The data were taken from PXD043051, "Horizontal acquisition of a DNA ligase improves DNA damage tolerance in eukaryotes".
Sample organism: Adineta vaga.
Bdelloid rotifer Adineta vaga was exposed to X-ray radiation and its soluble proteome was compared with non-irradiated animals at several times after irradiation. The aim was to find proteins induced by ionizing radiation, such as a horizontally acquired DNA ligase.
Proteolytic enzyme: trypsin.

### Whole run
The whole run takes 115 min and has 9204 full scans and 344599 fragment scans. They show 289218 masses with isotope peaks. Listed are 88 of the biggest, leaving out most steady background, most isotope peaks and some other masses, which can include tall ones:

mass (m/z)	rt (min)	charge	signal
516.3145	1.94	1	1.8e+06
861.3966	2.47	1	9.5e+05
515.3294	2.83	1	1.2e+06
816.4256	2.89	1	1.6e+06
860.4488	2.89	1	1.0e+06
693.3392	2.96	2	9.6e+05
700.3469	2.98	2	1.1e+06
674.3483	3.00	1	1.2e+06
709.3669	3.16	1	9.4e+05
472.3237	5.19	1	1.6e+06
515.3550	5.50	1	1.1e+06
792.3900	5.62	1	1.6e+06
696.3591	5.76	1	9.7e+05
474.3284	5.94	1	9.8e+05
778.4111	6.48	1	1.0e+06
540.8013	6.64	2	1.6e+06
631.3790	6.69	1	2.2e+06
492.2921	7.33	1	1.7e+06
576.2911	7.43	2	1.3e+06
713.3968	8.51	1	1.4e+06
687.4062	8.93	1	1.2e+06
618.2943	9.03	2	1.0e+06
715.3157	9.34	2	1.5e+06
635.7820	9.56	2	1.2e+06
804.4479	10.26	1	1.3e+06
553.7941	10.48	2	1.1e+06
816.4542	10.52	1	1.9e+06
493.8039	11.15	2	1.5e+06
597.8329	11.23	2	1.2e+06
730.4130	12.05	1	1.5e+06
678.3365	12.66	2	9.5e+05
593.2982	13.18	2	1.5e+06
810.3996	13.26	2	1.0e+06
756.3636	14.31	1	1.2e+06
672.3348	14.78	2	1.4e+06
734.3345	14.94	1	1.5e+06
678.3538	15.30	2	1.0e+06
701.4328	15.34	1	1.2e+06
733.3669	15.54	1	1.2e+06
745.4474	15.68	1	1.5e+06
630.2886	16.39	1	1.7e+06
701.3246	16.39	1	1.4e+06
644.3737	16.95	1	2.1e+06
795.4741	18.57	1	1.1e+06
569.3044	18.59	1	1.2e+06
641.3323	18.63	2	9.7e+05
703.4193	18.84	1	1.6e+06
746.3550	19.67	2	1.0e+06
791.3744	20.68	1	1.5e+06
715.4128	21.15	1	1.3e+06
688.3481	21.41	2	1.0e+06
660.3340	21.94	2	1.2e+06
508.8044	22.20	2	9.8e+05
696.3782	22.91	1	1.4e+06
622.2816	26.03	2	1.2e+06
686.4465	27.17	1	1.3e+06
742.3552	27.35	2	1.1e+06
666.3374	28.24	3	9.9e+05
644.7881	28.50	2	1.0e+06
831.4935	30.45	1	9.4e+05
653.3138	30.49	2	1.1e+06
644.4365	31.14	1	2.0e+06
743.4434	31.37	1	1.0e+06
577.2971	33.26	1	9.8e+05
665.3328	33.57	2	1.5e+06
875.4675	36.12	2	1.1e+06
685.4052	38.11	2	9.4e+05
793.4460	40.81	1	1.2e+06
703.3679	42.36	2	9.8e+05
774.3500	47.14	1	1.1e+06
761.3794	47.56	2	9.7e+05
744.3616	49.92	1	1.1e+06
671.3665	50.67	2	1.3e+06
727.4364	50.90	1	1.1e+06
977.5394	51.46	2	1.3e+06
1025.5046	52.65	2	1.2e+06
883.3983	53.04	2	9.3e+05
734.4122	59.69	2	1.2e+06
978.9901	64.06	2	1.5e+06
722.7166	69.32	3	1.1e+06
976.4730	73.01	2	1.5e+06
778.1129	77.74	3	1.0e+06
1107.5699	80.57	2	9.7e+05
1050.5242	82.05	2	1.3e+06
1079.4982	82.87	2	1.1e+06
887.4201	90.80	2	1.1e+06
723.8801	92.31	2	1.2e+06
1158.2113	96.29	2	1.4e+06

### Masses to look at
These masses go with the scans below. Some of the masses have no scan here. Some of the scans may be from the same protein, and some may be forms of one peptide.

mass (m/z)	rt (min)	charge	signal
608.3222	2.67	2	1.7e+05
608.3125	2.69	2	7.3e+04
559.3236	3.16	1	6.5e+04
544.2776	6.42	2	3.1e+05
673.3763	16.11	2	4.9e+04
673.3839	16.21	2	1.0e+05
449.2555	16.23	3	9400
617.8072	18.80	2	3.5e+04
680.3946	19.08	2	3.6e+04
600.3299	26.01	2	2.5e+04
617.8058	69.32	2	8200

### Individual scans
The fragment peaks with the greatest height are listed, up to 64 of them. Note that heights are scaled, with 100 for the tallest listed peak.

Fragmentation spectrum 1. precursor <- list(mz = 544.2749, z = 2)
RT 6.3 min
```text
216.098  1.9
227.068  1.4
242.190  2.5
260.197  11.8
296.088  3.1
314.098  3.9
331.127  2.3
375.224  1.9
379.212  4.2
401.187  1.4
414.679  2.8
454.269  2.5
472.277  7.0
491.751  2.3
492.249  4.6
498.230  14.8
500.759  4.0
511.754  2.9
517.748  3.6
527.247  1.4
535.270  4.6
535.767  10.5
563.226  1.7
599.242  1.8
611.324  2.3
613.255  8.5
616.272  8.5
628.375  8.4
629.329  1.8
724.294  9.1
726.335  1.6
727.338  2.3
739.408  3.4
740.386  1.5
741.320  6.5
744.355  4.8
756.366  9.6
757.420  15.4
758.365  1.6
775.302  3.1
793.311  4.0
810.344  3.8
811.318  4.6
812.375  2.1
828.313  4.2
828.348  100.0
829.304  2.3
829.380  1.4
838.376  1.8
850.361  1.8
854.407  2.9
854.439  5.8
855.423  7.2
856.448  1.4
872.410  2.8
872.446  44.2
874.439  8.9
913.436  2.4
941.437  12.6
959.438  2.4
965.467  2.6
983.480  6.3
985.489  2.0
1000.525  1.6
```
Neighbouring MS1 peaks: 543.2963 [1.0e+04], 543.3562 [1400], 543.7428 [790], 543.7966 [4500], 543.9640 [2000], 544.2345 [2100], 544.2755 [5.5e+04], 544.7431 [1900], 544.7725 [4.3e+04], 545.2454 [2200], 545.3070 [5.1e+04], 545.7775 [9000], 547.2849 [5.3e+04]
Fragment matches: 260.20 y2, 375.22 y3, 472.28 y4, 628.38 y5, 757.42 y6, 379.21 y6(2+), 872.45 y7, 500.76 y8(2+), 216.10 b2, 331.13 b3, 616.27 b5, 828.35 b7, 414.68 b7(2+), 941.44 b8, 454.27 y4-H2O, 739.41 y6-H2O, 740.39 y6-NH3, 854.44 y7-H2O, 855.42 y7-NH3, 983.48 y8-NH3, 491.75 y8-H2O(2+), 492.25 y8-NH3(2+), 314.10 b3-NH3, 599.24 b5-NH3, 810.34 b7-H2O, 811.32 b7-NH3, 913.44 a8, 535.27 precursor-H2O(2+), 535.77 precursor-NH3(2+), 498.23 int(DERP)
Candidate: SQDERPDIK
Confidence: 99%
From: HMG box domain-containing protein (IZO911_LOCUS23792, A0A814Q5I0, Adineta steineri)

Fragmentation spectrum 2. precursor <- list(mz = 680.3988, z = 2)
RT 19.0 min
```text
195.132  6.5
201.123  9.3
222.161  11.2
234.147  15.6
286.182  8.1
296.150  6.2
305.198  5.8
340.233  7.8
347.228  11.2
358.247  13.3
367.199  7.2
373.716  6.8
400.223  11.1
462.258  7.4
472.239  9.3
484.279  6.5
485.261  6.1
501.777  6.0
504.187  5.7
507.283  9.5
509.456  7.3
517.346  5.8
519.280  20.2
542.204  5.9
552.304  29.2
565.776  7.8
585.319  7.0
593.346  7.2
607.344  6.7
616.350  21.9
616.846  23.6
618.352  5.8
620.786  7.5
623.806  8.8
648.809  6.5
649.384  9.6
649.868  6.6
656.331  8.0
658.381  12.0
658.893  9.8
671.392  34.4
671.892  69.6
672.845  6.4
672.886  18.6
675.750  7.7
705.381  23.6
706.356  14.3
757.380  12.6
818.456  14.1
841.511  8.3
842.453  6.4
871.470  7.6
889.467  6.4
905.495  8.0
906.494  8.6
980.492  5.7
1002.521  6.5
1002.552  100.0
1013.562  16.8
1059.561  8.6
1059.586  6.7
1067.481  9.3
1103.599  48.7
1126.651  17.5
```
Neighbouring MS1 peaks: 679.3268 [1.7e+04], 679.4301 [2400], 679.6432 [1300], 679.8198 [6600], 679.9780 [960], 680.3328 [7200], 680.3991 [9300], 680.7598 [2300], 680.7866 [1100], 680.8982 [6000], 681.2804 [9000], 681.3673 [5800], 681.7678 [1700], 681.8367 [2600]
Fragment matches: none made
Candidate: no reliable match

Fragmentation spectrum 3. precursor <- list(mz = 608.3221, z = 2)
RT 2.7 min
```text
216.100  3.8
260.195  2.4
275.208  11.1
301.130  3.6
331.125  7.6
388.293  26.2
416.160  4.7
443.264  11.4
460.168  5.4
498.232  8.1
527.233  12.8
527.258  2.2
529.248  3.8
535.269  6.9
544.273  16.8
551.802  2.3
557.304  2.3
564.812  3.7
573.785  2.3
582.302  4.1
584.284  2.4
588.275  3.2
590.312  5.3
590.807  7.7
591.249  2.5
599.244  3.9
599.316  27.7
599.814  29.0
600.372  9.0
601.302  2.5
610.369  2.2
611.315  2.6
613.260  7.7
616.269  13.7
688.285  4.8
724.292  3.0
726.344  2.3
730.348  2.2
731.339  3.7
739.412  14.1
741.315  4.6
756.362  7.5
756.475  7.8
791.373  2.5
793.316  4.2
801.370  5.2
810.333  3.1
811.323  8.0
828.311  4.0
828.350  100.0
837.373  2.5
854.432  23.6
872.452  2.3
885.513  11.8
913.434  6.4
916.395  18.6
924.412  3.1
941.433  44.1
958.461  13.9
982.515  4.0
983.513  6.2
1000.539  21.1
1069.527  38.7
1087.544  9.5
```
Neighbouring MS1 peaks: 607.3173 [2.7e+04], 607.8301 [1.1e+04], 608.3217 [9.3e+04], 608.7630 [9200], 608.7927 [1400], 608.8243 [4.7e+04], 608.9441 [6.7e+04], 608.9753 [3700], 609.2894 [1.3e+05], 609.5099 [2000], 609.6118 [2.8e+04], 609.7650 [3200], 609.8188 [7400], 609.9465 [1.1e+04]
Compared with scan 1, the neutral mass is about 128.09 Da heavier. Recurring here: scan 1's b2, b3, b5, b7 and b8. Moved by the same mass, divided by the ion's charge: that scan's y2 to 388.29 (y3 here), y4 to 600.37 (y5 here), y5 to 756.48 (y6 here), y6 to 885.51 (y7 here), y6(2+) to 443.26 (y7(2+) here).
Fragment matches: 275.21 y2, 388.29 y3, 600.37 y5, 756.48 y6, 885.51 y7, 443.26 y7(2+), 1000.54 y8, 564.81 y9(2+), 216.10 b2, 331.13 b3, 460.17 b4, 616.27 b5, 828.35 b7, 941.43 b8, 1069.53 b9, 535.27 b9(2+), 983.51 y8-NH3, 599.24 b5-NH3, 810.33 b7-H2O, 811.32 b7-NH3, 924.41 b8-NH3, 588.28 a5, 913.43 a8, 599.32 precursor-H2O(2+), 599.81 precursor-NH3(2+), 498.23 int(DERP)
Candidate: SQDERPDIKK
Confidence: 99%
From: HMG box domain-containing protein (IZO911_LOCUS23792, A0A814Q5I0, Adineta steineri)

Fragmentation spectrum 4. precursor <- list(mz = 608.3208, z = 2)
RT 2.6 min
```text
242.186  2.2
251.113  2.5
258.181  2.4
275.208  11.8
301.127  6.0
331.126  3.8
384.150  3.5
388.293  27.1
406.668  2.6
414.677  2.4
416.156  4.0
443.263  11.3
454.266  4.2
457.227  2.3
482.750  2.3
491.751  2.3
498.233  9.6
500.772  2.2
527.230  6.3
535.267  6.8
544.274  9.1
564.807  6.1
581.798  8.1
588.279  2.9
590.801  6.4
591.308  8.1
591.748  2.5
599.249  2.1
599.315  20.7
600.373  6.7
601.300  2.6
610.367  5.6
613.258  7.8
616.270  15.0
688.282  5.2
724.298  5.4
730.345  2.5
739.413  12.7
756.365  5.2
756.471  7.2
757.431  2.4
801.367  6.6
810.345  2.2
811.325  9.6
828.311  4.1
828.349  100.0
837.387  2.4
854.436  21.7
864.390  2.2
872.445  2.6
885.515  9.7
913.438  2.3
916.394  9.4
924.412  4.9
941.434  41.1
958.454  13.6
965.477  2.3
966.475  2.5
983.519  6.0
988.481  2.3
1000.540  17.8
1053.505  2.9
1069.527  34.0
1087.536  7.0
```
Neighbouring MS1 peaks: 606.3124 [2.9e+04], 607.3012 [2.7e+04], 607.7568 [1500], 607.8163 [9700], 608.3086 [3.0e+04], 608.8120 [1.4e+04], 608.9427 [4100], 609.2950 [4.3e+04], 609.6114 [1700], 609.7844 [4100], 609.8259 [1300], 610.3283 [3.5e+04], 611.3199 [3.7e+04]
The same precursor as scan 3 and at about the same time. The peaks in common include scan 3's y2, y3, y5, y6, y7, y7(2+), y8 and y9(2+).
Fragment matches: 275.21 y2, 388.29 y3, 600.37 y5, 756.47 y6, 885.52 y7, 443.26 y7(2+), 1000.54 y8, 500.77 y8(2+), 564.81 y9(2+), 331.13 b3, 616.27 b5, 828.35 b7, 414.68 b7(2+), 941.43 b8, 1069.53 b9, 535.27 b9(2+), 258.18 y2-NH3, 983.52 y8-NH3, 599.25 b5-NH3, 810.35 b7-H2O, 811.33 b7-NH3, 924.41 b8-NH3, 913.44 a8, 599.32 precursor-H2O(2+), 242.19 int(IK), 454.27 int(PDIK), 498.23 int(DERP)
Candidate: SQDERPDIKK
Confidence: 99%
From: HMG box domain-containing protein (IZO911_LOCUS23792, A0A814Q5I0, Adineta steineri)

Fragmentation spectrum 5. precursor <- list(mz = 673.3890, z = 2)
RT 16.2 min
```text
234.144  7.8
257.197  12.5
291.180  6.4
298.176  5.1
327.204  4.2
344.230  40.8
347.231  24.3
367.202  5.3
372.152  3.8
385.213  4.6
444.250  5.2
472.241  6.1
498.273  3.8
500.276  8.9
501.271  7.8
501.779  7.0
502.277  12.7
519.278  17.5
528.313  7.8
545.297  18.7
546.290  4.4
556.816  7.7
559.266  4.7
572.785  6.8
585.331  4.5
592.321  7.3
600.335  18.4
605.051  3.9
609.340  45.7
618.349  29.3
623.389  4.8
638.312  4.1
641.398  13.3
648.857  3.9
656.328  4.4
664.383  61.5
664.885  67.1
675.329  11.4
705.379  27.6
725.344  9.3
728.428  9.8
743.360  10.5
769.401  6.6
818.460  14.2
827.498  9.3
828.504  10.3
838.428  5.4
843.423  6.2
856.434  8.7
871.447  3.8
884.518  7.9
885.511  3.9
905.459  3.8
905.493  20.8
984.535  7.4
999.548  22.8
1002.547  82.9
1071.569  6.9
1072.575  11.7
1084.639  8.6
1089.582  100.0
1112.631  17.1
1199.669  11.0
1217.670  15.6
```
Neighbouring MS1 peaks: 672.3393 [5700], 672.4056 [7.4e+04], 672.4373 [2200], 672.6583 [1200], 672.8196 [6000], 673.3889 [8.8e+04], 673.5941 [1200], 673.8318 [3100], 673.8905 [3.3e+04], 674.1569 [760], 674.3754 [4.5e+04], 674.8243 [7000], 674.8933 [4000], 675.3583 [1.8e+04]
Fragment matches: 234.14 y2, 347.23 y3, 519.28 y5, 618.35 y6, 705.38 y7, 818.46 y8, 905.49 y9, 1002.55 y10, 501.78 y10(2+), 1089.58 y11, 545.30 y11(2+), 1217.67 y12, 609.34 y12(2+), 257.20 b2, 344.23 b3, 528.31 b5, 641.40 b6, 728.43 b7, 827.50 b8, 884.52 b9, 999.55 b10, 500.28 b10(2+), 1112.63 b11, 556.82 b11(2+), 1199.67 b12, 600.34 b12(2+), 444.25 y4-H2O, 501.27 y5-H2O, 984.54 y10-H2O, 1071.57 y11-H2O, 327.20 b3-NH3, 623.39 b6-H2O, 1084.64 a11, 664.38 precursor-H2O(2+), 298.18 int(PSL), 664.89 precursor-H2O(2+) M+1
Candidate: KKSPSLSVGDISK
Confidence: 99%
From: HMG box domain-containing protein (IZO911_LOCUS23792, A0A814Q5I0, Adineta steineri)

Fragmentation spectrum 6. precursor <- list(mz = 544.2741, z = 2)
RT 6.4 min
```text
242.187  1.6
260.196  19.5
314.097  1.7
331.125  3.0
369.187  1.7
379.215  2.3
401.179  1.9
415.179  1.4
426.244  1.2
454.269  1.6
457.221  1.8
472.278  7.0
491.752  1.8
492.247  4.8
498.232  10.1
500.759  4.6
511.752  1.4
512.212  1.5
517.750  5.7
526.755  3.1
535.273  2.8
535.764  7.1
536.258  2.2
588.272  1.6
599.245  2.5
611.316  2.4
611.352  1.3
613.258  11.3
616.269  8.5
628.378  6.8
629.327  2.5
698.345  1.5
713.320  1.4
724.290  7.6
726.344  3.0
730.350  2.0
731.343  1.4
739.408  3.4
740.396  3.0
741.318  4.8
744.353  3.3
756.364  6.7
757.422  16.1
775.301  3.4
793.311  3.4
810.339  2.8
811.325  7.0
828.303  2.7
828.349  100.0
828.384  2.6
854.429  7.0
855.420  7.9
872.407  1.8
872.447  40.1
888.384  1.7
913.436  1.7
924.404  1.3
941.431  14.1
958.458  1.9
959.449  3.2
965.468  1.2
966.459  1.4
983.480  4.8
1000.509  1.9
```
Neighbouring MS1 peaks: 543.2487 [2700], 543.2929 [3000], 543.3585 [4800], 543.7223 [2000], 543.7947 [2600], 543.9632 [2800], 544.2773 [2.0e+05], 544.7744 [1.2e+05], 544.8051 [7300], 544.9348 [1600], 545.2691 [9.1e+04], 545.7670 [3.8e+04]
The same precursor as scan 1 and at about the same time. The peaks in common include that scan's b8, y2, y4, y5, y6, y6(2+), y7 and y8(2+).
Fragment matches: 260.20 y2, 472.28 y4, 628.38 y5, 757.42 y6, 379.22 y6(2+), 872.45 y7, 1000.51 y8, 500.76 y8(2+), 331.13 b3, 616.27 b5, 713.32 b6, 828.35 b7, 941.43 b8, 242.19 y2-H2O, 454.27 y4-H2O, 611.35 y5-NH3, 739.41 y6-H2O, 740.40 y6-NH3, 854.43 y7-H2O, 855.42 y7-NH3, 983.48 y8-NH3, 491.75 y8-H2O(2+), 492.25 y8-NH3(2+), 314.10 b3-NH3, 599.25 b5-NH3, 810.34 b7-H2O, 811.33 b7-NH3, 924.40 b8-NH3, 588.27 a5, 913.44 a8, 535.27 precursor-H2O(2+), 535.76 precursor-NH3(2+), 369.19 int(RPD), 401.18 int(DER), 498.23 int(DERP)
Candidate: SQDERPDIK
Confidence: 99%
From: HMG box domain-containing protein (IZO911_LOCUS23792, A0A814Q5I0, Adineta steineri)

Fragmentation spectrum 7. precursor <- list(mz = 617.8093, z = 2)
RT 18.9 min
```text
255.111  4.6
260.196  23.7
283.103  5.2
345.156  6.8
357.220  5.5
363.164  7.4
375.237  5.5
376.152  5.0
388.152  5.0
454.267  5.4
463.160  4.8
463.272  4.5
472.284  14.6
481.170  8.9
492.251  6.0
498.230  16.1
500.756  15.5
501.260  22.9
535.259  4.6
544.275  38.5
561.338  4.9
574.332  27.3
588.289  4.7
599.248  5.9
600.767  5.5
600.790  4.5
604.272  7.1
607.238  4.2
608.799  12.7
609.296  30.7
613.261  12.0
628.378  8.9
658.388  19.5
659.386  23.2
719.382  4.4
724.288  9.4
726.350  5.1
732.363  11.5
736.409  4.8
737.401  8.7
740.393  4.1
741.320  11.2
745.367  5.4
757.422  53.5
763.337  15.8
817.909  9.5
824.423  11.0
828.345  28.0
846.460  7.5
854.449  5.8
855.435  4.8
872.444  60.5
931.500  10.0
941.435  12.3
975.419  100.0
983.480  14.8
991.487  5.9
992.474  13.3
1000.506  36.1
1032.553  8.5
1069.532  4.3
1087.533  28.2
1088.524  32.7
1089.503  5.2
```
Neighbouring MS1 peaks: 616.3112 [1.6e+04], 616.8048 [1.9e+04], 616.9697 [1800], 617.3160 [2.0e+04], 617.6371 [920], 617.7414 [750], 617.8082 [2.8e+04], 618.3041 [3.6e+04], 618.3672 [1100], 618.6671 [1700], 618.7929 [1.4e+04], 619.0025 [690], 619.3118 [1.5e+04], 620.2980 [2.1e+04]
Relative to scan 1, this peptide measures about 147.07 Da heavier. Shared peaks include scan 1's y2, y4, y5, y6, y7 and y8(2+). Shifted by that mass: scan 1's b2 to 363.16 (b3 here), b5 to 763.34 (b6 here), b7 to 975.42 (b8 here).
Fragment matches: 260.20 y2, 472.28 y4, 628.38 y5, 757.42 y6, 872.44 y7, 1000.51 y8, 500.76 y8(2+), 1087.53 y9, 544.28 y9(2+), 363.16 b3, 607.24 b5, 763.34 b6, 975.42 b8, 357.22 y3-H2O, 454.27 y4-H2O, 740.39 y6-NH3, 854.45 y7-H2O, 855.44 y7-NH3, 983.48 y8-NH3, 492.25 y8-NH3(2+), 1069.53 y9-H2O, 535.26 y9-H2O(2+), 345.16 b3-H2O, 608.80 precursor-H2O(2+), 609.30 precursor-NH3(2+), 498.23 int(DERP)
Candidate: FSQDERPDIK
Confidence: 99%
From: HMG box domain-containing protein (IZO911_LOCUS23792, A0A814Q5I0, Adineta steineri)

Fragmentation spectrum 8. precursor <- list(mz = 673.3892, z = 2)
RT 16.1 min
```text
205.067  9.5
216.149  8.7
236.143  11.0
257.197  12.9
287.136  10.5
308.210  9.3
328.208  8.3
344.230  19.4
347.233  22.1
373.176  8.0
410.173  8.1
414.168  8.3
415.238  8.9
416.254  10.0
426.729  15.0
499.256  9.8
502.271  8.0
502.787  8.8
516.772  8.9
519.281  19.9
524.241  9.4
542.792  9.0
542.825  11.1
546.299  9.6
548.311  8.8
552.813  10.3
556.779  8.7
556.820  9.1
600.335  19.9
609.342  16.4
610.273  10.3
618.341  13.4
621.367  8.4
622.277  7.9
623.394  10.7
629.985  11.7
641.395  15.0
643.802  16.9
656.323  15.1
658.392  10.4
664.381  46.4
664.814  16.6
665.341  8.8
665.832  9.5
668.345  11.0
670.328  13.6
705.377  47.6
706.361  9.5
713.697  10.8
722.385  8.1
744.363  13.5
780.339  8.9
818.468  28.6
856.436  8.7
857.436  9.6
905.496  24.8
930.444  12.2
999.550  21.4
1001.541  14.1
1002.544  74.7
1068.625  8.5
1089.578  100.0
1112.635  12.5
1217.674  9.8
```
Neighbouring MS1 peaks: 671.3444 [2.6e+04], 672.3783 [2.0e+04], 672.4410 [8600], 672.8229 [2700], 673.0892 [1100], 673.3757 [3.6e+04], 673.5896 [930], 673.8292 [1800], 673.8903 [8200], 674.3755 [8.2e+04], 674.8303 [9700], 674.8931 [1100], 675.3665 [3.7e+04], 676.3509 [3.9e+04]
The same precursor as scan 5 and at about the same time. Recurring here: that scan's y6, y7, y8, y9, y10, y11, y12 and y12(2+).
Fragment matches: 347.23 y3, 519.28 y5, 618.34 y6, 705.38 y7, 818.47 y8, 905.50 y9, 1002.54 y10, 1089.58 y11, 1217.67 y12, 609.34 y12(2+), 257.20 b2, 344.23 b3, 641.40 b6, 999.55 b10, 1112.64 b11, 556.82 b11(2+), 600.34 b12(2+), 623.39 b6-H2O, 548.31 b11-NH3(2+), 664.38 precursor-H2O(2+)
Candidate: KKSPSLSVGDISK
Confidence: 99%
From: HMG box domain-containing protein (IZO911_LOCUS23792, A0A814Q5I0, Adineta steineri)

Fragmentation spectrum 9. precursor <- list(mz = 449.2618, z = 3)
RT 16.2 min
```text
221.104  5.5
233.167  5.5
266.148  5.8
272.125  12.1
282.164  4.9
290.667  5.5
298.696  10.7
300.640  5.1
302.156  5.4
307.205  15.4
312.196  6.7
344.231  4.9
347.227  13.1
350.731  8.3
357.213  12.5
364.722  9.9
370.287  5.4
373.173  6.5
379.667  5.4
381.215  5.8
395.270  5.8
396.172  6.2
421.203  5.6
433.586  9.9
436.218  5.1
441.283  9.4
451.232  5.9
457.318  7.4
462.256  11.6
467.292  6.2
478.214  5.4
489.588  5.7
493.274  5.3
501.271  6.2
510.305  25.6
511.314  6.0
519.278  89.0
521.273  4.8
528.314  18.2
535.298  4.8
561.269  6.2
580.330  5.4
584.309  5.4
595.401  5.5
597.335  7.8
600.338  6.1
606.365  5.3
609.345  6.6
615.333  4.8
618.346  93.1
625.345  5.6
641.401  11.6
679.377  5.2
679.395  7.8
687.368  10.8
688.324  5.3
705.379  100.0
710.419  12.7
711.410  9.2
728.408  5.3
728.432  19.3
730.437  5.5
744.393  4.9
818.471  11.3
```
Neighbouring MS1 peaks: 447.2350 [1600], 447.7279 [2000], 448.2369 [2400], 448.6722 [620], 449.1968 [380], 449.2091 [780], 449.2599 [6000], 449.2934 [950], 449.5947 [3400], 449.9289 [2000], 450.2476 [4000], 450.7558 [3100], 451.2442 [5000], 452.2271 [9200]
The same neutral mass as scan 5, at another charge and at about the same time. Shared peaks include scan 5's b7, b12(2+), y3, y5, y6, y7, y8 and y12(2+).
Fragment matches: 347.23 y3, 462.26 y4, 519.28 y5, 618.35 y6, 705.38 y7, 818.47 y8, 609.35 y12(2+), 344.23 b3, 441.28 b4, 528.31 b5, 641.40 b6, 728.43 b7, 364.72 b7(2+), 600.34 b12(2+), 501.27 y5-H2O, 687.37 y7-H2O, 510.31 b5-H2O, 312.20 b6-H2O(2+), 710.42 b7-H2O, 711.41 b7-NH3, 272.13 int(SPS), 357.21 int(LSVG), 373.17 int(GDIS)
Candidate: KKSPSLSVGDISK
Confidence: 99%
From: HMG box domain-containing protein (IZO911_LOCUS23792, A0A814Q5I0, Adineta steineri)

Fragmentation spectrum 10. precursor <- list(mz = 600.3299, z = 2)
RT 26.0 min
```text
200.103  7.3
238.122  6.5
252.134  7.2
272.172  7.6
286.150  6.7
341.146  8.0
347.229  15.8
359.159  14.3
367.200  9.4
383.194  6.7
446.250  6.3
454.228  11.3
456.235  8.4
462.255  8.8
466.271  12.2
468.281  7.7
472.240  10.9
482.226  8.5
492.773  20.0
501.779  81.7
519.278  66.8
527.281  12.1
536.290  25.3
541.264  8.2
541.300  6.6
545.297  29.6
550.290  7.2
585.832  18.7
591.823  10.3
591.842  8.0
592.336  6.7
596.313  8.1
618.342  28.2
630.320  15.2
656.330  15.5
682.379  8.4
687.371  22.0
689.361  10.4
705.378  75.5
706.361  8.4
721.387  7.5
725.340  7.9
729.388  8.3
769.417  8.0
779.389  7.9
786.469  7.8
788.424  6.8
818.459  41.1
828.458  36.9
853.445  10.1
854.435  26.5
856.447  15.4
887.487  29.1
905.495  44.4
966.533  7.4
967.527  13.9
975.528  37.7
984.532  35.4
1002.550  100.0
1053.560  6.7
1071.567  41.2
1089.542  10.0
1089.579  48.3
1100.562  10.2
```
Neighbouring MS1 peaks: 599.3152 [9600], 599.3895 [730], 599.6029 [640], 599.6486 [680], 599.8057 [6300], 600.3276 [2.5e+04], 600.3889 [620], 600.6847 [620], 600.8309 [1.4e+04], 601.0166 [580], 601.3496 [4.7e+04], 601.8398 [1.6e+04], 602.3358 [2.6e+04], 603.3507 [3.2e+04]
Fragment matches: none made
Candidate: unidentified

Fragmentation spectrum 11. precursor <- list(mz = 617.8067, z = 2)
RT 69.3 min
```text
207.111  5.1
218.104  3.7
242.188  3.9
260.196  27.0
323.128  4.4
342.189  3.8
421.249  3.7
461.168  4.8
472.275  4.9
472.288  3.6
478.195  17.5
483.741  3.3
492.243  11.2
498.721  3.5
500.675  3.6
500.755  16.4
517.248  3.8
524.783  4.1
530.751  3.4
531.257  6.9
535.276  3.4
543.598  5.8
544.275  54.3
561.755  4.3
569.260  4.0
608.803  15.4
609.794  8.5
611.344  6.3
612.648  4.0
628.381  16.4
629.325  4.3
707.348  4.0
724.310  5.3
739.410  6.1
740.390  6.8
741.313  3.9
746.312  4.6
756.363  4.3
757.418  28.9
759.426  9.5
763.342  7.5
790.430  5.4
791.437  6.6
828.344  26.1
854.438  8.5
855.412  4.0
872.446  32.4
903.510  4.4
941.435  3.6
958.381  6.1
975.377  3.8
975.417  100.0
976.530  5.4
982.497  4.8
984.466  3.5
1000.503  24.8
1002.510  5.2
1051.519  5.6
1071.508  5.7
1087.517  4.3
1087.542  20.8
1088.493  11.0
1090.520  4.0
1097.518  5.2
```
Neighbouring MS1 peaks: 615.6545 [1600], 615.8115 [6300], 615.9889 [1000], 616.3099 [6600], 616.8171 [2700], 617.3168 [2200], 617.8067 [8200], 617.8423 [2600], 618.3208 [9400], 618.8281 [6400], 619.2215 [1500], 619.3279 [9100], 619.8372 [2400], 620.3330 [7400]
Same precursor as scan 7, but 50 min later. The peaks in common include scan 7's y4, y5, y6, y7, y8, y8(2+), y9 and y9(2+).
Fragment matches: 260.20 y2, 472.28 y4, 628.38 y5, 757.42 y6, 872.45 y7, 1000.50 y8, 500.76 y8(2+), 1087.54 y9, 544.28 y9(2+), 478.20 b4, 763.34 b6, 975.42 b8, 1088.49 b9, 242.19 y2-H2O, 611.34 y5-NH3, 739.41 y6-H2O, 740.39 y6-NH3, 854.44 y7-H2O, 855.41 y7-NH3, 982.50 y8-H2O, 492.24 y8-NH3(2+), 461.17 b4-NH3, 746.31 b6-NH3, 958.38 b8-NH3, 207.11 a2, 608.80 precursor-H2O(2+)
Candidate: FSQDERPDIK
Confidence: 99%
From: HMG box domain-containing protein (IZO911_LOCUS23792, A0A814Q5I0, Adineta steineri)

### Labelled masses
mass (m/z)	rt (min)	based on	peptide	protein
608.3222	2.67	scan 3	SQDERPDIKK	HMG box domain-containing protein (A0A814Q5I0)
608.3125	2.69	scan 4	SQDERPDIKK	HMG box domain-containing protein (A0A814Q5I0)
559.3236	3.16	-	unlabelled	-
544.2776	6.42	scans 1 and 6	SQDERPDIK	HMG box domain-containing protein (A0A814Q5I0)
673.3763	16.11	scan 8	KKSPSLSVGDISK	HMG box domain-containing protein (A0A814Q5I0)
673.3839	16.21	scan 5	KKSPSLSVGDISK	HMG box domain-containing protein (A0A814Q5I0)
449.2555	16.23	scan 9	KKSPSLSVGDISK	HMG box domain-containing protein (A0A814Q5I0)
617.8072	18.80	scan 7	FSQDERPDIK	HMG box domain-containing protein (A0A814Q5I0)
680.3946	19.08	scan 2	unlabelled	-
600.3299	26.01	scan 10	unlabelled	-
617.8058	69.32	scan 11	FSQDERPDIK	HMG box domain-containing protein (A0A814Q5I0)

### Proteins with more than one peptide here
- Scans 1, 3, 4, 5, 6, 7, 8, 9 and 11: 4 peptides of HMG box domain-containing protein (IZO911_LOCUS23792, A0A814Q5I0, Adineta steineri). These scans cover residues 29-51 of its 148 residues.